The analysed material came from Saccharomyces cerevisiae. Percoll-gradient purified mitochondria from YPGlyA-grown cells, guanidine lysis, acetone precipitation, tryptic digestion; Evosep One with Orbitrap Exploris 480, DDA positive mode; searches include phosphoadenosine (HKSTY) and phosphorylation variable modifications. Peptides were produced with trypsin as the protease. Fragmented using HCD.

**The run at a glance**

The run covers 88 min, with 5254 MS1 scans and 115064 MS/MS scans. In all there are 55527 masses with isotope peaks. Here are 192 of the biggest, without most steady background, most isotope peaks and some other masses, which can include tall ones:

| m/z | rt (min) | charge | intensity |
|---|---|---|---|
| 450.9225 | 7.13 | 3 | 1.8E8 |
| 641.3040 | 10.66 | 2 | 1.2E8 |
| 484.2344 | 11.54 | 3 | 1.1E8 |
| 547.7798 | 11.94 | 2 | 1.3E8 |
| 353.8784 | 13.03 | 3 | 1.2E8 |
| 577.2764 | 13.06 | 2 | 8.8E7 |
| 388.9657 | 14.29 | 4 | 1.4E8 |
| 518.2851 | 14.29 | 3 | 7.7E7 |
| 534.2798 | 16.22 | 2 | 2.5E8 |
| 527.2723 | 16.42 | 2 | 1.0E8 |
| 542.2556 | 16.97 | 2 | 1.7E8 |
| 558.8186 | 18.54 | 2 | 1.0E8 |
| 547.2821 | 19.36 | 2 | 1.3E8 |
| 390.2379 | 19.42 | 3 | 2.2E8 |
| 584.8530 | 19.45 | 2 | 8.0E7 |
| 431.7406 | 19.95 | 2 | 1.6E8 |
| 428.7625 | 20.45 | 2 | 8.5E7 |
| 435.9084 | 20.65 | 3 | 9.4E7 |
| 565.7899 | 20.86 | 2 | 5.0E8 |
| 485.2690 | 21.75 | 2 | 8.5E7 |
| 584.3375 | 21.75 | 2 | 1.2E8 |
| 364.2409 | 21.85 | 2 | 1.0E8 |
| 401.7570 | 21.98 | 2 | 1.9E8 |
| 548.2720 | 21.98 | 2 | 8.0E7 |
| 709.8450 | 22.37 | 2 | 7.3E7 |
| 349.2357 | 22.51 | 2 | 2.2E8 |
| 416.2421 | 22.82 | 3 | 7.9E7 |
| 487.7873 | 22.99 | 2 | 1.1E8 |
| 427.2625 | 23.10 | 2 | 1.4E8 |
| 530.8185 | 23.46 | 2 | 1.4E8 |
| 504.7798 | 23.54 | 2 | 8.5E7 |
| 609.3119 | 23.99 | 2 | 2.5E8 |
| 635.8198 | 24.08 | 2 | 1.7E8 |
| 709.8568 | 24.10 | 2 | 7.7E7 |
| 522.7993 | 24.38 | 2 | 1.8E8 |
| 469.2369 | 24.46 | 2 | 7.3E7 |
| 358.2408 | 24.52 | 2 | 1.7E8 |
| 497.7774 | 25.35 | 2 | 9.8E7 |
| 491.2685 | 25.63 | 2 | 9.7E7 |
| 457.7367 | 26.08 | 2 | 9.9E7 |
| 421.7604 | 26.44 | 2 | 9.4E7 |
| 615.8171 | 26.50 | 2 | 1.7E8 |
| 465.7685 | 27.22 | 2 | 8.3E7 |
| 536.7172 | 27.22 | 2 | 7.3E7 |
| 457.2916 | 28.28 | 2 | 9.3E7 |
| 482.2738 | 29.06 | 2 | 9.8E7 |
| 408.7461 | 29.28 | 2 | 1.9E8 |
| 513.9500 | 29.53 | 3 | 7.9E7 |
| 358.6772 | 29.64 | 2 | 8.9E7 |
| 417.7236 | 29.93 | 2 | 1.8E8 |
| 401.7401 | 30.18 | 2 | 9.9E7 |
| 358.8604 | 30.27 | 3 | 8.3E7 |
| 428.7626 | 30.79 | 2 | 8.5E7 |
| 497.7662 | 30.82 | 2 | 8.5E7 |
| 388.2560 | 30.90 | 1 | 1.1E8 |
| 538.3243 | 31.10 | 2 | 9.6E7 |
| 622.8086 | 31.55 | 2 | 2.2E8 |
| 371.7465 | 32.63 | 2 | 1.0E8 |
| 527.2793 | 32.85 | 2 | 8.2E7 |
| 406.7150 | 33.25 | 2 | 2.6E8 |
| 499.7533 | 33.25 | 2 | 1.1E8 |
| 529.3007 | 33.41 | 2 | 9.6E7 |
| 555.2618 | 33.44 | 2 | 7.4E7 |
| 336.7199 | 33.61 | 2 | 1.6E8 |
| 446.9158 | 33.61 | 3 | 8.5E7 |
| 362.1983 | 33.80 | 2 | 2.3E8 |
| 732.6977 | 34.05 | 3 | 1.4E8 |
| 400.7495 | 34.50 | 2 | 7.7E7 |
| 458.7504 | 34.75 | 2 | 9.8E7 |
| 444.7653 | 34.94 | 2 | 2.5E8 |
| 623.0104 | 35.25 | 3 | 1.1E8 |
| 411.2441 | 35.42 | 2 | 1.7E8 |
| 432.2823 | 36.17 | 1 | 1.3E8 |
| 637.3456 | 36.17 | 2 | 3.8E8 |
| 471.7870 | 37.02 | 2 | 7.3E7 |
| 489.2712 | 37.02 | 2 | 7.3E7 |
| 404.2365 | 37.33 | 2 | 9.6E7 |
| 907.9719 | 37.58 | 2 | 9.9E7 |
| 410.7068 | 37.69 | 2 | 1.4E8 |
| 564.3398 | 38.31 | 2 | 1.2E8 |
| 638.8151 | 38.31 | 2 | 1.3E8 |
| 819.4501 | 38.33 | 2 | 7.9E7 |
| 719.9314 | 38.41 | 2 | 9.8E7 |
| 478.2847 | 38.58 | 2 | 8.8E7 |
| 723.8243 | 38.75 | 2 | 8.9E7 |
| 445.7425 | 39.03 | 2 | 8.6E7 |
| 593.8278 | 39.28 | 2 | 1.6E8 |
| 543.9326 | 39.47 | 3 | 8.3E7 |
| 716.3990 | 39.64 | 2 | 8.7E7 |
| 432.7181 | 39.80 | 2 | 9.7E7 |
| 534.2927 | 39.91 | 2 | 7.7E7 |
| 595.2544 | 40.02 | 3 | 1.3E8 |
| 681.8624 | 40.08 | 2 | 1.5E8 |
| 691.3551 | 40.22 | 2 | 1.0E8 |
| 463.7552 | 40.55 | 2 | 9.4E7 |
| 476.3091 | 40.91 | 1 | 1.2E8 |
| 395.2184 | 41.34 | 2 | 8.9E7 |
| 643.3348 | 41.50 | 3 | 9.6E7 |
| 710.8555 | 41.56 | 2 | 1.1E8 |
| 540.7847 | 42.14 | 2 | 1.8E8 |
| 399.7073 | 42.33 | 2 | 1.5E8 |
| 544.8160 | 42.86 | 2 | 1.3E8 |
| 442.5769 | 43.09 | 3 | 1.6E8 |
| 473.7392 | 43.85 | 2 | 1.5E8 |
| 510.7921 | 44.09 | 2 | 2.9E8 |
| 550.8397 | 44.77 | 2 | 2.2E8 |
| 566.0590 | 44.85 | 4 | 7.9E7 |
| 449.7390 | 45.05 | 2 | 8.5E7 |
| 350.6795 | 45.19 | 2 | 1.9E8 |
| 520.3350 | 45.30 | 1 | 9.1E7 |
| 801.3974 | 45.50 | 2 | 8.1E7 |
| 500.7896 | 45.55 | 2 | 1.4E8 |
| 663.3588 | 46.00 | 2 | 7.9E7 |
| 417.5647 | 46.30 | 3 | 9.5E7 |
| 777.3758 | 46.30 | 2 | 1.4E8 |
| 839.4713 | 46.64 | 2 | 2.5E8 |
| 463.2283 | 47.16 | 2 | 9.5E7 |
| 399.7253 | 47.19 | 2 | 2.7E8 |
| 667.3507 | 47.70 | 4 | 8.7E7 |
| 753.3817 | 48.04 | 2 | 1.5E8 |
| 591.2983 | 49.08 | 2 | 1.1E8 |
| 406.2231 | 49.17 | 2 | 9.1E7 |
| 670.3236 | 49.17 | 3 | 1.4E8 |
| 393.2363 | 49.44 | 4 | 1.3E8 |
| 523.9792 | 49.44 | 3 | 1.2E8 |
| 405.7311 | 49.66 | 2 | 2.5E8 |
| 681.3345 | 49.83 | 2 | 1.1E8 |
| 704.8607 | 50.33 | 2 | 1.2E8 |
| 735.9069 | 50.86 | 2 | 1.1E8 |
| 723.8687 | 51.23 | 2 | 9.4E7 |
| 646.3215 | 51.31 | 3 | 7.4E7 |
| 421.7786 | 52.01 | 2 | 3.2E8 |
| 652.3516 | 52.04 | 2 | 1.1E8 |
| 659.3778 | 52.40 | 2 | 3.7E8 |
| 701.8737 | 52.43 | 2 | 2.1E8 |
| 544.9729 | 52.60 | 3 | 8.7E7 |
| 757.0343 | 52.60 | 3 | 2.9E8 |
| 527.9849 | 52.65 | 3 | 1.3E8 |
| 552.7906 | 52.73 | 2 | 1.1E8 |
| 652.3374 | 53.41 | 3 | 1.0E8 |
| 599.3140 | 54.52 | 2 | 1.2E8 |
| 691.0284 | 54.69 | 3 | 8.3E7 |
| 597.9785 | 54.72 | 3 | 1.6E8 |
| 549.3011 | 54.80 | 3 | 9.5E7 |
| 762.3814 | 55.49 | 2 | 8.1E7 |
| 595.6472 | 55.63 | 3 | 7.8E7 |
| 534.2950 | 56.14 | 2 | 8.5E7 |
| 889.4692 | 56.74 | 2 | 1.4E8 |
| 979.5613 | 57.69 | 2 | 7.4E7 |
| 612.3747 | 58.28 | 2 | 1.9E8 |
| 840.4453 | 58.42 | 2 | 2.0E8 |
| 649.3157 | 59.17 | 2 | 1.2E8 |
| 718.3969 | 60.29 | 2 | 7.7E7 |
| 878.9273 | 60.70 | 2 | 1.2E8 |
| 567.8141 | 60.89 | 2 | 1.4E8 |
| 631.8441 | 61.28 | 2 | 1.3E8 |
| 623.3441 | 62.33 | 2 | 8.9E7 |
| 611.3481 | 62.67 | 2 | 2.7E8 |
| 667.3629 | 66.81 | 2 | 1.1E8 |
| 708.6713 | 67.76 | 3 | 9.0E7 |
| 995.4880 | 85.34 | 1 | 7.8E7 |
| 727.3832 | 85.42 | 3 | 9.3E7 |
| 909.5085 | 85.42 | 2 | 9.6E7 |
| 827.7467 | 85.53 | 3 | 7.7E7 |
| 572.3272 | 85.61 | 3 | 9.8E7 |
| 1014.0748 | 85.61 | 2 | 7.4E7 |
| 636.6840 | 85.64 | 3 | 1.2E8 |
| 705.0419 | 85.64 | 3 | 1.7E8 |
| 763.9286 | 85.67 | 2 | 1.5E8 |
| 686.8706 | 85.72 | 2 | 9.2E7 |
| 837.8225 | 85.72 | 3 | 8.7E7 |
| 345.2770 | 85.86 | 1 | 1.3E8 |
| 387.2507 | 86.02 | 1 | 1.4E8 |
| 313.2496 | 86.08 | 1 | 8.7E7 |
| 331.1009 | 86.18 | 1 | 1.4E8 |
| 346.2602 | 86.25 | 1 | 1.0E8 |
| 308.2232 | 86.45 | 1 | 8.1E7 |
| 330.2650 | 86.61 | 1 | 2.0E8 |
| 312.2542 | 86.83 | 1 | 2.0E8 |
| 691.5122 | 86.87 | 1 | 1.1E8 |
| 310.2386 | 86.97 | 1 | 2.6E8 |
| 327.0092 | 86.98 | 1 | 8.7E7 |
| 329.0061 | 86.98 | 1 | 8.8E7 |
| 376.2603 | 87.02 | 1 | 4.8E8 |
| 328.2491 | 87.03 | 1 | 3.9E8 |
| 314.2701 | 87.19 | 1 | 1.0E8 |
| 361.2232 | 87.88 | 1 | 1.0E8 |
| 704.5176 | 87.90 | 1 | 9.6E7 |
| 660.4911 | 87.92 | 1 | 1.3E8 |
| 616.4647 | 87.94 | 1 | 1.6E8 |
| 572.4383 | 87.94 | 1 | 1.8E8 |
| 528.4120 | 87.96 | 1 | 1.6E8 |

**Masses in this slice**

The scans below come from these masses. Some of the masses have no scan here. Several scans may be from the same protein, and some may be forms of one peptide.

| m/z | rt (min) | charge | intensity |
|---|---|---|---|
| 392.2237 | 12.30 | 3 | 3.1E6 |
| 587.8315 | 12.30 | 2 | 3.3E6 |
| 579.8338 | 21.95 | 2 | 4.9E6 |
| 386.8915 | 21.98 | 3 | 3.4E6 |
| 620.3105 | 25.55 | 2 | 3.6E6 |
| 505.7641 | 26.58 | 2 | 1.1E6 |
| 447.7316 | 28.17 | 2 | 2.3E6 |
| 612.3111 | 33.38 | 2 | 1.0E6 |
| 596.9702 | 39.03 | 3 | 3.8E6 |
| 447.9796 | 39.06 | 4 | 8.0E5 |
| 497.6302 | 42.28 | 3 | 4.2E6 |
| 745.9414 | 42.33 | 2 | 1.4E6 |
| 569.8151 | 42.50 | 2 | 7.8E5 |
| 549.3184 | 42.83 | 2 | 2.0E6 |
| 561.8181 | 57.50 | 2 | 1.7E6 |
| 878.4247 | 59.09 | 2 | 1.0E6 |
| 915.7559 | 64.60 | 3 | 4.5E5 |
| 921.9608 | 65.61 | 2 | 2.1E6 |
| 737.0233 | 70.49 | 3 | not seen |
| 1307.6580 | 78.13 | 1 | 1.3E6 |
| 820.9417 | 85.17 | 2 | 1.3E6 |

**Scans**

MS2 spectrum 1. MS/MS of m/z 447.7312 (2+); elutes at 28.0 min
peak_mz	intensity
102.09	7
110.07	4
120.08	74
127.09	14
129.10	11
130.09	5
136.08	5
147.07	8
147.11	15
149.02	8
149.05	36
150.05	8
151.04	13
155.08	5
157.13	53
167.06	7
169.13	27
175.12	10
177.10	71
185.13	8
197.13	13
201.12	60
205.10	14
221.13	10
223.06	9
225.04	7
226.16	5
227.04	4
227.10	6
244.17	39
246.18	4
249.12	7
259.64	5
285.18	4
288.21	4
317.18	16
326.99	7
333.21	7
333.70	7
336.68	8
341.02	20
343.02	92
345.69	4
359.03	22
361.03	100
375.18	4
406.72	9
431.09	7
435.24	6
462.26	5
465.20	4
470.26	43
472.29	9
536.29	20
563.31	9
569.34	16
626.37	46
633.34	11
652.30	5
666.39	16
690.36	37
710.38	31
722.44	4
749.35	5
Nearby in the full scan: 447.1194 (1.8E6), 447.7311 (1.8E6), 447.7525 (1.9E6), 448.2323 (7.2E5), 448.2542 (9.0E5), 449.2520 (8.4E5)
Ions assigned: 175.12 y1 | 288.21 y2 | 435.24 y3 | 536.29 y4 | 633.34 y5 | 317.18 y5(2+) | 690.36 y6 | 345.69 y6(2+) | 205.10 b2 | 472.29 y4-CH4SO | 259.64 y4-H2O(2+) | 569.34 y5-CH4SO | 285.18 y5-CH4SO(2+) | 626.37 y6-CH4SO | 336.68 y6-H2O(2+) | 177.10 a2 | 120.08 Imm-F
Potential peptides: {"GFGPTM[+15.9949]LR": 0.99}

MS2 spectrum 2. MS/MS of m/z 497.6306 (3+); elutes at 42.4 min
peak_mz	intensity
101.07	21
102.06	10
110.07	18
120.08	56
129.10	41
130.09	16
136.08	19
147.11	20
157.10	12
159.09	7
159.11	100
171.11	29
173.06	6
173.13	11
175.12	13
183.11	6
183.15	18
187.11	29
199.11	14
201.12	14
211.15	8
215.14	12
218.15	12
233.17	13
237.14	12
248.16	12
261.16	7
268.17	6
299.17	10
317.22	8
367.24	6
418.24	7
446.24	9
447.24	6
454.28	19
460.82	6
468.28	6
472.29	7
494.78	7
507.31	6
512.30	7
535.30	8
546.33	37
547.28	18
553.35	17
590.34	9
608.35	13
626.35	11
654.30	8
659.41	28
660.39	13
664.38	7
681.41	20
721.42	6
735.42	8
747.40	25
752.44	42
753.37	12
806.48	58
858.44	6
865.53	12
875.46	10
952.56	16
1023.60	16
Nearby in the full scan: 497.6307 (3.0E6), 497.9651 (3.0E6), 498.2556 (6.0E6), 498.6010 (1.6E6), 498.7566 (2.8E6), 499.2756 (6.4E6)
Ions assigned: 147.11 y1 | 218.15 y2 | 317.22 y3 | 159.11 y3(2+) | 454.28 y4 | 553.35 y5 | 681.41 y6 | 752.44 y7 | 865.53 y8 | 952.56 y9 | 1023.60 y10 | 512.30 y10(2+) | 199.11 b2 | 468.28 b5 | 626.35 b7 | 129.10 y1-H2O | 130.09 y1-NH3 | 201.12 y2-NH3 | 664.38 y6-NH3 | 735.42 y7-NH3 | 608.35 b7-H2O | 721.42 b8-H2O | 171.11 a2 | 157.10 internal GV | 183.15 internal PI-CO | 211.15 internal PI | 237.14 internal VH | 268.17 internal PIG | 299.17 internal AQV | 367.24 internal PIGV | 101.07 Imm-Q | 110.07 Imm-H
Potential peptides: {"TPIGVASLAQVHVAK": 0.99}

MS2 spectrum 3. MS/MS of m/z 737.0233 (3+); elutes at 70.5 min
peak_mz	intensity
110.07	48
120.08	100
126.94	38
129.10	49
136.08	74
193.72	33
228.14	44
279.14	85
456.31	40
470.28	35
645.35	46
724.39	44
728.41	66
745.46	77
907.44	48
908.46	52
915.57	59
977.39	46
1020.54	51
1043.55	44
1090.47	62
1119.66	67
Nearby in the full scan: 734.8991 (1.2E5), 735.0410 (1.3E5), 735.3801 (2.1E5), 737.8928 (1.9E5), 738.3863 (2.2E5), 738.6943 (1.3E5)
Ions assigned: 645.35 y5 | 907.44 y7 | 1020.54 y8 | 977.39 b8 | 1090.47 b9 | 110.07 Imm-H | 120.08 Imm-F | 136.08 Imm-Y
Potential peptides: {"DNGYHNFEIVLFDHGLYR": 0.90}

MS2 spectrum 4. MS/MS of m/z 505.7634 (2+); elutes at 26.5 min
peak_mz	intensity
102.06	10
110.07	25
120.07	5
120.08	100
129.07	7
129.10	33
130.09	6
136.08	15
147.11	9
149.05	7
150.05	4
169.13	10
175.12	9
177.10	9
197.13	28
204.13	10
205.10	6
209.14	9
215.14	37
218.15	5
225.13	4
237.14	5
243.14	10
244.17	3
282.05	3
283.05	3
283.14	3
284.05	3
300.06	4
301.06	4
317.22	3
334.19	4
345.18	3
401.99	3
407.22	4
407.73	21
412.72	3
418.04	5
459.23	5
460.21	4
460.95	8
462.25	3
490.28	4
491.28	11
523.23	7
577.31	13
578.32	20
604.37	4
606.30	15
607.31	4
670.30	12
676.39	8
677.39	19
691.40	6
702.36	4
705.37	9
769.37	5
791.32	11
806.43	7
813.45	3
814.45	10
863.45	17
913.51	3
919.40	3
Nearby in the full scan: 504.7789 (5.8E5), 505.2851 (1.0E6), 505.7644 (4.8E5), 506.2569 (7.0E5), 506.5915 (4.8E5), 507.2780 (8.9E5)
Ions assigned: 147.11 y1 | 218.15 y2 | 317.22 y3 | 491.28 y5 | 604.37 y6 | 691.40 y7 | 806.43 y8 | 863.45 y9 | 205.10 b2 | 129.10 y1-H2O | 130.09 y1-NH3 | 177.10 a2 | 345.18 internal SSVA | 120.08 Imm-F
Potential peptides: {"FGN[+0.9840]SISSVAK": 0.99}

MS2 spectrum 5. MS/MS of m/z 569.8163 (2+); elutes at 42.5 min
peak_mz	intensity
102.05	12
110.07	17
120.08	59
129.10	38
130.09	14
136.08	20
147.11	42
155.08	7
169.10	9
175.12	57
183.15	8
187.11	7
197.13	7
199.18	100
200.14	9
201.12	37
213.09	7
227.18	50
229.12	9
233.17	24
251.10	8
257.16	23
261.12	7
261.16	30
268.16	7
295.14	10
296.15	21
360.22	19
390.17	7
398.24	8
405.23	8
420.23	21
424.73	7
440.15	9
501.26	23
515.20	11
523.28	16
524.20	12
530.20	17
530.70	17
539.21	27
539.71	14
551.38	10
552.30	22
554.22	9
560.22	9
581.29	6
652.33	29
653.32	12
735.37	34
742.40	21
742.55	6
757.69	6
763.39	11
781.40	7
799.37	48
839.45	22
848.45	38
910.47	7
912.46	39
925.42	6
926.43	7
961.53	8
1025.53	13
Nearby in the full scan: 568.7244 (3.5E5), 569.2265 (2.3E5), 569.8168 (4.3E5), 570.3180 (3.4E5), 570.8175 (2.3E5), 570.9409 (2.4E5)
Ions assigned: 147.11 y1 | 261.16 y3 | 360.22 y4 | 523.28 y5 | 652.33 y6 | 799.37 y7 | 912.46 y8 | 1025.53 y9 | 227.18 b2 | 129.10 y1-H2O | 130.09 y1-NH3 | 187.11 y2-NH3 | 735.37 y7-CH4SO | 848.45 y8-CH4SO | 961.53 y9-CH4SO | 199.18 a2 | 390.17 internal IM[+15.9949]E | 440.15 internal M[+15.9949]EY | 102.05 Imm-E | 136.08 Imm-Y
Potential peptides: {"ILIM[+15.9949]EYVGGK": 0.99}

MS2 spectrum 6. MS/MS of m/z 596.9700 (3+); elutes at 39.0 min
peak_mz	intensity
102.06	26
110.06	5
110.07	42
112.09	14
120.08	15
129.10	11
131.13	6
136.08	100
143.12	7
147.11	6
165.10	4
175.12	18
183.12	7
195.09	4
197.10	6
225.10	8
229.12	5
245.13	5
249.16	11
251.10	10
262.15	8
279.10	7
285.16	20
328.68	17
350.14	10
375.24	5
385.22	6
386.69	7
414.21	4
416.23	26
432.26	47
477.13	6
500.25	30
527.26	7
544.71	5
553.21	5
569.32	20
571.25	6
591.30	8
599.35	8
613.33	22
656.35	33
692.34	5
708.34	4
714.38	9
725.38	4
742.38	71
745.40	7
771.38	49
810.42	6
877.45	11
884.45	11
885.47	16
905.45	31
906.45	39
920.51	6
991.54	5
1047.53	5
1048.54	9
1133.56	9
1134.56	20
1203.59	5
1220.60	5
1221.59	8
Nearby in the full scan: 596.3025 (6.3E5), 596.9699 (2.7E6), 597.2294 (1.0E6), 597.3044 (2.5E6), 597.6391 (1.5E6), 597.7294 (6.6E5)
Ions assigned: 175.12 y1 | 262.15 y2 | 375.24 y3 | 432.26 y4 | 569.32 y5 | 285.16 y5(2+) | 656.35 y6 | 328.68 y6(2+) | 771.38 y7 | 1047.53 y9 | 385.22 b3 | 500.25 b4 | 613.33 b5 | 742.38 b6 | 905.45 b7 | 1133.56 b9 | 245.13 y2-NH3 | 714.38 a6 | 877.45 a7 | 591.30 prec-NH3(3+) | 195.09 internal HG | 197.10 internal SH-CO | 225.10 internal SH | 229.12 internal LD | 102.06 Imm-E | 110.07 Imm-H | 112.09 Imm-R-NH3 | 136.08 Imm-Y
Potential peptides: {"RLDDLEYIDSHGISR": 0.99}

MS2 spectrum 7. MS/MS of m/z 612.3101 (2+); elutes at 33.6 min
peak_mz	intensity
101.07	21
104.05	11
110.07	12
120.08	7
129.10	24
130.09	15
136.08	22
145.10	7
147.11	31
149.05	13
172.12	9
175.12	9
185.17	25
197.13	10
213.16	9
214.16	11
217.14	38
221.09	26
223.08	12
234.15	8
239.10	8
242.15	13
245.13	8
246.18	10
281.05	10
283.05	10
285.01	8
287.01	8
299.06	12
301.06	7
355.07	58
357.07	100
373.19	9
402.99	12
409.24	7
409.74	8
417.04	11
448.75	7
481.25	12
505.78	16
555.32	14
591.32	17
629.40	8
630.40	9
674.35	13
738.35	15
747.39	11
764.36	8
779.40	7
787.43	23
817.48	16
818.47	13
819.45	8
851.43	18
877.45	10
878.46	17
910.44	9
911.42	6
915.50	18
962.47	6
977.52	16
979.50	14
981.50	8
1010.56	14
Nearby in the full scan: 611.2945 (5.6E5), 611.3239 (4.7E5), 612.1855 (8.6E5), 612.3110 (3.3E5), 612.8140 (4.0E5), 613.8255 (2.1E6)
Ions assigned: 175.12 y1 | 591.32 y5 | 738.35 y6 | 851.43 y7 | 979.50 y8 | 245.13 b2 | 373.19 b3 | 674.35 y6-CH4SO | 915.50 y8-CH4SO | 962.47 y8-NH3 | 481.25 y8-H2O(2+) | 217.14 a2 | 101.07 Imm-Q | 104.05 Imm-M
Potential peptides: {"MLQLM[+15.9949]SETVR": 0.99}

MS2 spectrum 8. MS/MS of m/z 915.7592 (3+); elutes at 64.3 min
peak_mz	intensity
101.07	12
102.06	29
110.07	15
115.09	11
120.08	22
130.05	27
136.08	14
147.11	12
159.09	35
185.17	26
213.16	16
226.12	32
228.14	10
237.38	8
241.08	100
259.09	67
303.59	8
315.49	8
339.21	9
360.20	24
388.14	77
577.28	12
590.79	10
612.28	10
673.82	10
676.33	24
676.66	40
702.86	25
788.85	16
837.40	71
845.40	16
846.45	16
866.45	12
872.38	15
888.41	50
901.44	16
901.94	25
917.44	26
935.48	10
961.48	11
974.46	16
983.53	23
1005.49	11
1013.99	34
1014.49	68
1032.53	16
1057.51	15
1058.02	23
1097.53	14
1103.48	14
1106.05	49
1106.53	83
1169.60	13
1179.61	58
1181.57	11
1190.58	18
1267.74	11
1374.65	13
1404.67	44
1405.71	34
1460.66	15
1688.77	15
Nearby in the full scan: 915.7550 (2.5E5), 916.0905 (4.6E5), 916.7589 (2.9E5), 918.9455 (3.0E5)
Ions assigned: 360.20 y3 | 612.28 y5 | 837.40 y7 | 974.46 y8 | 1103.48 y9 | 1460.66 y12 | 1688.77 y14 | 901.44 y15(2+) | 1013.99 y17(2+) | 1057.51 y18(2+) | 1106.05 y19(2+) | 130.05 b1 | 259.09 b2 | 388.14 b3 | 1005.49 y17-NH3(2+) | 1097.53 y19-NH3(2+) | 241.08 b2-H2O | 102.06 a1 | 339.21 internal PQL | 101.07 Imm-Q | 110.07 Imm-H | 120.08 Imm-F | 901.94 y15(2+) 13C | 1014.49 y17(2+) 13C | 1058.02 y18(2+) 13C
Potential peptides: {"[+42.0106]-SEEFPSPQLIDDLEEHPQHDNAR": 0.99}

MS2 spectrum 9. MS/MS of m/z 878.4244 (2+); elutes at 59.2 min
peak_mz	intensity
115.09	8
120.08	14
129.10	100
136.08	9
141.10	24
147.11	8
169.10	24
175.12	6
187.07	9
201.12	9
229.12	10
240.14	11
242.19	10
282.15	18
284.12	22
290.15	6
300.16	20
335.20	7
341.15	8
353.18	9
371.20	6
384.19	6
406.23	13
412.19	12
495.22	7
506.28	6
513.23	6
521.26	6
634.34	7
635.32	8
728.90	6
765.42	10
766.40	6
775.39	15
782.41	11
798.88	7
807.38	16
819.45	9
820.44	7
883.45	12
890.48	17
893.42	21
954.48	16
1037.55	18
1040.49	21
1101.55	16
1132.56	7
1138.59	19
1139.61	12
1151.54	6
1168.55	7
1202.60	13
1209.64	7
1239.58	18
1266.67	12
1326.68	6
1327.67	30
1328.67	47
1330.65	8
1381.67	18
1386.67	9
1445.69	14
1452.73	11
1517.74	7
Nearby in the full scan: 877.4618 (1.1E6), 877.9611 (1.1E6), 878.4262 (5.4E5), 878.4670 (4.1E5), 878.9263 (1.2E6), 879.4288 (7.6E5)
Ions assigned: 175.12 y1 | 506.28 y4 | 635.32 y5 | 883.45 y7 | 954.48 y8 | 1101.55 y9 | 1202.60 y10 | 1330.65 y12 | 1445.69 y13 | 807.38 y15(2+) | 240.14 b3 | 819.45 y7-CH4SO | 890.48 y8-CH4SO | 1037.55 y9-CH4SO | 1209.64 y11-CH4SO | 1452.73 y14-CH4SO | 775.39 y15-CH4SO(2+) | 798.88 y15-NH3(2+) | 1517.74 b16-CH4SO | 115.09 a2 | 120.08 Imm-F
Potential peptides: {"AAPAN[+0.9840]GATFATFELAM[+15.9949]R": 0.99}

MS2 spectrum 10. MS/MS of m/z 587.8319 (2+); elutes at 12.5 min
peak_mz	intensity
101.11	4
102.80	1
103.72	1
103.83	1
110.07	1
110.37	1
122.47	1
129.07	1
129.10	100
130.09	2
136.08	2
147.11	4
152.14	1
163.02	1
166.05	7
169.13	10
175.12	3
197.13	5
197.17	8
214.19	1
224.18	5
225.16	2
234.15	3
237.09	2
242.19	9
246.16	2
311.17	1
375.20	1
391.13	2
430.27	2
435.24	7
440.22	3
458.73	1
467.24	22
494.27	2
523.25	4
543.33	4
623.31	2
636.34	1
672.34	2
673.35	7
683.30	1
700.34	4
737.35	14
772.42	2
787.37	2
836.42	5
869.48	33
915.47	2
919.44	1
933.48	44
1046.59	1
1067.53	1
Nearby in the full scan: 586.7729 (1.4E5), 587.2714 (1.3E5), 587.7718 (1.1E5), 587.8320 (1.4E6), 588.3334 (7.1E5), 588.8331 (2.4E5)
Ions assigned: 147.11 y1 | 234.15 y2 | 494.27 y4 | 623.31 y5 | 737.35 y6 | 836.42 y7 | 933.48 y8 | 467.24 y8(2+) | 242.19 b2 | 129.10 y1-H2O | 130.09 y1-NH3 | 430.27 y4-CH4SO | 673.35 y6-CH4SO | 772.42 y7-CH4SO | 869.48 y8-CH4SO | 915.47 y8-H2O | 435.24 y8-CH4SO(2+) | 458.73 y8-NH3(2+) | 224.18 b2-H2O | 225.16 b2-NH3 | 101.11 a1 | 214.19 a2 | 311.17 internal PVN | 391.13 internal NEM[+15.9949] | 440.22 internal PVNE | 700.34 internal PVNEM[+15.9949]I
Potential peptides: {"KIPVNEM[+15.9949]ISK": 0.99}

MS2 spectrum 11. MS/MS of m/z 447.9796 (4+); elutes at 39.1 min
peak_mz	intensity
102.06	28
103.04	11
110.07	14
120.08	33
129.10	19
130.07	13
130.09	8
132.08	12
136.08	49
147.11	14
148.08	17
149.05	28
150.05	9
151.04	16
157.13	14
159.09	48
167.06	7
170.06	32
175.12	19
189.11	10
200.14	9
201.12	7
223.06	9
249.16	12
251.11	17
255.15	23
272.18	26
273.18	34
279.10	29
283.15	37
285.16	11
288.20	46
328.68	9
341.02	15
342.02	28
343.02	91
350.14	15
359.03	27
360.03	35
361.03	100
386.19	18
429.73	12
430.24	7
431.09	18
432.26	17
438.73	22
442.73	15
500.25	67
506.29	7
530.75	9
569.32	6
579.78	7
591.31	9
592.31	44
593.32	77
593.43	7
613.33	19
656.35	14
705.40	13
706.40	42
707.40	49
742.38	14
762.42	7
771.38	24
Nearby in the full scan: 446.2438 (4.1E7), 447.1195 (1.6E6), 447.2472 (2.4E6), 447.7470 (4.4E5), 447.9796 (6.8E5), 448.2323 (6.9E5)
Same neutral mass as scan 6, in a different charge state and at about the same time. Shared peaks include scan 6's b6, y1, y4, y5, y5(2+), y6, y6(2+) and y7.
Ions assigned: 175.12 y1 | 432.26 y4 | 569.32 y5 | 285.16 y5(2+) | 656.35 y6 | 328.68 y6(2+) | 771.38 y7 | 386.19 y7(2+) | 442.73 y8(2+) | 500.25 b4 | 613.33 b5 | 742.38 b6 | 579.78 y10-H2O(2+) | 102.06 Imm-E | 110.07 Imm-H | 136.08 Imm-Y
Potential peptides: {"RLDDLEYIDSHGISR": 0.99}

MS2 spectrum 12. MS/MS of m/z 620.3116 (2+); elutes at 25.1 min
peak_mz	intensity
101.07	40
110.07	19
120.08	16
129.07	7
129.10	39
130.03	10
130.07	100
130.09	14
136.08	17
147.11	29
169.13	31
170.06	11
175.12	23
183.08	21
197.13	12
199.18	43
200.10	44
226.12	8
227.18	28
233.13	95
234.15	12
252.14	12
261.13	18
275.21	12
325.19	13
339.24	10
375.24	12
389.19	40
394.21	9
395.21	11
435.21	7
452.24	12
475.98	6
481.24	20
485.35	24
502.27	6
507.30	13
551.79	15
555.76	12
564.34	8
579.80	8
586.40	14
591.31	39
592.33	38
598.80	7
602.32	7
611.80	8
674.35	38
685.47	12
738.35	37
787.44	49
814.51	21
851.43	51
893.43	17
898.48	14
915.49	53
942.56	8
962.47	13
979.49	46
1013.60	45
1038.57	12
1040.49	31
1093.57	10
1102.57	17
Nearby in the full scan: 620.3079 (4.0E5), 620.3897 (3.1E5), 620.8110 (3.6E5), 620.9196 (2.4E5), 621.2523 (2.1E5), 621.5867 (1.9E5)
Compared with scan 7, the neutral mass is about 16.00 Da heavier. Shared peaks include scan 7's y1, y5, y6, y7 and y8. Moved by the same mass: that scan's b2 to 261.13, b3 to 389.19.
Ions assigned: 175.12 y1 | 375.24 y3 | 591.31 y5 | 738.35 y6 | 851.43 y7 | 979.49 y8 | 261.13 b2 | 389.19 b3 | 502.27 b4 | 674.35 y6-CH4SO | 787.44 y7-CH4SO | 915.49 y8-CH4SO | 962.47 y8-NH3 | 481.24 y8-H2O(2+) | 197.13 b2-CH4SO | 233.13 a2 | 611.80 prec-NH3(2+) | 101.07 Imm-Q
Potential peptides: {"M[+15.9949]LQLM[+15.9949]SETVR": 0.99}
Further peaks fit a co-eluting peptide: LLAQEVTPLKK/2 at m/z 620.39, with 147.11 y1 | 227.18 b2 | 275.21 y2 | 485.35 y4 | 586.40 y5 | 685.47 y6 | 814.51 y7 | 942.56 y8 | 1013.60 y9

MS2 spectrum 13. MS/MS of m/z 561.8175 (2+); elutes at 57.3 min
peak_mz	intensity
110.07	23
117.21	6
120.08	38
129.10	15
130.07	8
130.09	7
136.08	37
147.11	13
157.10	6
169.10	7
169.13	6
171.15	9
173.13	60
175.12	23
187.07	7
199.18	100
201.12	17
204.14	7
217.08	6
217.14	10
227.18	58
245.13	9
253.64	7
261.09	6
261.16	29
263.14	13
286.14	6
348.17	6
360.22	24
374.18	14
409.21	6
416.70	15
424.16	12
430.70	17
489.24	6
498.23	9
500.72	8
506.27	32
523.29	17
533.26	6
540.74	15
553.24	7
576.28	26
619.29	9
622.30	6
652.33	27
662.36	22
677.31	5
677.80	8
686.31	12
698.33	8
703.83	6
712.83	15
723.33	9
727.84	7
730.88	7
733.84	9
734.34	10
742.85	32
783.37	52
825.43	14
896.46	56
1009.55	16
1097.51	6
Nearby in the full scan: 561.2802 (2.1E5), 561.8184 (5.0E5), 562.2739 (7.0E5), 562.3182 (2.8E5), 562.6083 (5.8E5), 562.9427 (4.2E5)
Against scan 5, this peptide measures about 16.00 Da lighter. Recurring here: scan 5's b2, y1, y3, y4, y5 and y6. Shifted by that mass: that scan's y7 to 783.37, y8 to 896.46, y9 to 1009.55.
Ions assigned: 147.11 y1 | 204.14 y2 | 261.16 y3 | 360.22 y4 | 523.29 y5 | 652.33 y6 | 783.37 y7 | 896.46 y8 | 1009.55 y9 | 227.18 b2 | 129.10 y1-H2O | 130.09 y1-NH3 | 199.18 a2 | 157.10 internal VG | 217.14 internal IM-CO | 245.13 internal IM | 261.09 internal ME | 263.14 internal YV | 374.18 internal IME | 424.16 internal MEY | 136.08 Imm-Y
Potential peptides: {"ILIMEYVGGK": 0.99}

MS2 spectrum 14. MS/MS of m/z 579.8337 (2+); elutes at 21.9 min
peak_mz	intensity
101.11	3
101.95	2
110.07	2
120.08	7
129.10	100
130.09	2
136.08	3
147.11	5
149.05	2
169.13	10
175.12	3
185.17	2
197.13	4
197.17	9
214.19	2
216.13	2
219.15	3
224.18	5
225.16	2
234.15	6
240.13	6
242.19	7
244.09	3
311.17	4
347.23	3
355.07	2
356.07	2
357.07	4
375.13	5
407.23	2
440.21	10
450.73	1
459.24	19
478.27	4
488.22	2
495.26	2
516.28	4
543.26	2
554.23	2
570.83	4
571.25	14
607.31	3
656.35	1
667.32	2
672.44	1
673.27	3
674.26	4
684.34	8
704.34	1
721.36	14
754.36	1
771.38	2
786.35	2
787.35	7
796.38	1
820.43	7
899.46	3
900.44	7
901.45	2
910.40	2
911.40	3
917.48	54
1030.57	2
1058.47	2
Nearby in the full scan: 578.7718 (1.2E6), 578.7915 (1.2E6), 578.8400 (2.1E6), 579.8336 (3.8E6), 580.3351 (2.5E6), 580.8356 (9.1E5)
Relative to scan 10, this peptide measures about 16.00 Da lighter. Shared peaks include scan 10's b2, y1 and y2. Shifted by that mass: that scan's y4 to 478.27, y5 to 607.31, y6 to 721.36, y7 to 820.43, y8 to 917.48.
Ions assigned: 147.11 y1 | 234.15 y2 | 347.23 y3 | 478.27 y4 | 607.31 y5 | 721.36 y6 | 820.43 y7 | 917.48 y8 | 459.24 y8(2+) | 1030.57 y9 | 242.19 b2 | 129.10 y1-H2O | 130.09 y1-NH3 | 216.13 y2-H2O | 450.73 y8-NH3(2+) | 224.18 b2-H2O | 225.16 b2-NH3 | 101.11 a1 | 214.19 a2 | 570.83 prec-H2O(2+) | 311.17 internal PVN | 375.13 internal NEM | 440.21 internal PVNE | 488.22 internal NEMI | 571.25 internal PVNEM | 684.34 internal PVNEMI
Potential peptides: {"KIPVNEMISK": 0.99}

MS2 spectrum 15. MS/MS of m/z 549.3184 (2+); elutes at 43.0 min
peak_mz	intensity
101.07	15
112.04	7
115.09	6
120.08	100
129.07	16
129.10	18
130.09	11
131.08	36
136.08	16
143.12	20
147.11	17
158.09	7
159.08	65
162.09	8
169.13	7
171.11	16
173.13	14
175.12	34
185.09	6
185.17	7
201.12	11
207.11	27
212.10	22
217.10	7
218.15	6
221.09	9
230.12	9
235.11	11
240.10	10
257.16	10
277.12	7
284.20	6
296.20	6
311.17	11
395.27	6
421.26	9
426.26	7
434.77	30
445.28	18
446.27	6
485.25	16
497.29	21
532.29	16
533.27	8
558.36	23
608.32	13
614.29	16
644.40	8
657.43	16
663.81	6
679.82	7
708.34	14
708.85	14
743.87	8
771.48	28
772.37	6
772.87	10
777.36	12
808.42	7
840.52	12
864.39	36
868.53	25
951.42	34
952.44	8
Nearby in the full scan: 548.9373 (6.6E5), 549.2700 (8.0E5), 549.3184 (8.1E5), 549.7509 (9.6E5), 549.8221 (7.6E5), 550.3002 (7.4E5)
Ions assigned: 147.11 y1 | 445.28 y4 | 558.36 y5 | 657.43 y6 | 771.48 y7 | 868.53 y8 | 434.77 y8(2+) | 159.08 b2 | 230.12 b3 | 129.10 y1-H2O | 130.09 y1-NH3 | 426.26 y8-NH3(2+) | 212.10 b3-H2O | 131.08 a2 | 284.20 internal VLA | 311.17 internal PNV
Potential peptides: {"SAAPNVLANLK": 0.90}
Further peaks fit a co-eluting peptide: FSSYEFYR/2 at m/z 549.75, with 175.12 y1 | 235.11 b2 | 614.29 y4 | 777.36 y5 | 864.39 y6 | 951.42 y7

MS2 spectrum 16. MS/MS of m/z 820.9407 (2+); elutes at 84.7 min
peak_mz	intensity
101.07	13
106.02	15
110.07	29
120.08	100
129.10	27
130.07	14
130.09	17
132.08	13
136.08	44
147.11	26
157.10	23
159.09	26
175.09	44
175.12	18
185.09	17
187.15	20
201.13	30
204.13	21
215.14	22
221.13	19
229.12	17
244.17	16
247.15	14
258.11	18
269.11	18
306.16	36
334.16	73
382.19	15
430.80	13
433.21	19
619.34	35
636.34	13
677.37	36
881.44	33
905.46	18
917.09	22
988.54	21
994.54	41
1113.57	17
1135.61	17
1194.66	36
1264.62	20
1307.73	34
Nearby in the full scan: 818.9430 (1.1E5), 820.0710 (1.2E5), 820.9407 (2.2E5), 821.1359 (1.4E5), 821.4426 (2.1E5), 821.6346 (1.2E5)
Ions assigned: 147.11 y1 | 619.34 y5 | 881.44 y7 | 994.54 y8 | 1194.66 y10 | 1307.73 y11 | 334.16 b2 | 129.10 y1-H2O | 130.09 y1-NH3 | 306.16 a2 | 201.13 internal LS | 101.07 Imm-Q | 120.08 Imm-F | 159.09 Imm-W
Potential peptides: {"FWLSLLFDKDQTK": 0.99}

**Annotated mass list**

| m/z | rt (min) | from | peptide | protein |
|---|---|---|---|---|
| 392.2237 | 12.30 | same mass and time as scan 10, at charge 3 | KIPVNEM[+15.9949]ISK | MAS2 |
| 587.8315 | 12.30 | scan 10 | KIPVNEM[+15.9949]ISK | MAS2 |
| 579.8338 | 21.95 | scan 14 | KIPVNEMISK | MAS2 |
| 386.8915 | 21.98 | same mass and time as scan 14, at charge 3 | KIPVNEMISK | MAS2 |
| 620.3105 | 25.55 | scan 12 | M[+15.9949]LQLM[+15.9949]SETVR | MAS2 |
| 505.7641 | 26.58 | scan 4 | FGN[+0.9840]SISSVAK | YMC1 |
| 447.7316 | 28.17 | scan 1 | GFGPTM[+15.9949]LR | YMC1 |
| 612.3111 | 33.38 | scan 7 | MLQLM[+15.9949]SETVR | MAS2 |
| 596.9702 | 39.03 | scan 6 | RLDDLEYIDSHGISR | MCP2 |
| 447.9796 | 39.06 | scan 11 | RLDDLEYIDSHGISR | MCP2 |
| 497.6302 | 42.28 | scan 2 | TPIGVASLAQVHVAK | MCP2 |
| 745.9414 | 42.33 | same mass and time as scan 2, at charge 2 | TPIGVASLAQVHVAK | MCP2 |
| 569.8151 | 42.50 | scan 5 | ILIM[+15.9949]EYVGGK | MCP2 |
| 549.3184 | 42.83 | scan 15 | SAAPNVLANLK | QRI7 |
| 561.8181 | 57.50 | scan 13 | ILIMEYVGGK | MCP2 |
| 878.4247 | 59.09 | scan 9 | AAPAN[+0.9840]GATFATFELAM[+15.9949]R | YMC1 |
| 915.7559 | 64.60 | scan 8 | [+42.0106]-SEEFPSPQLIDDLEEHPQHDNAR | YMC1 |
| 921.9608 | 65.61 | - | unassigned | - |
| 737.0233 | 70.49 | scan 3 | DNGYHNFEIVLFDHGLYR | MCP2 |
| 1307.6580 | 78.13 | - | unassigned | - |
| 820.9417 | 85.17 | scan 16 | FWLSLLFDKDQTK | MCP2 |

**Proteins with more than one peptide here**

- Scans 1, 4, 8 and 9: 4 peptides of Mitochondrial glycine transporter YMC1 (YMC1, P32331). These scans cover residues 2-24, 257-266 and 280-304 of its 307 residues.
- Scans 2, 3, 5, 6, 11, 13 and 16: 5 peptides of ABC1 family protein MCP2 (MCP2, Q06567). These scans cover residues 182-196, 295-319, 360-377 and 390-402 of its 569 residues.
- Scans 7, 10, 12 and 14: 2 peptides of Mitochondrial-processing peptidase subunit alpha (MAS2, P11914). These scans cover residues 114-123 and 402-411 of its 482 residues.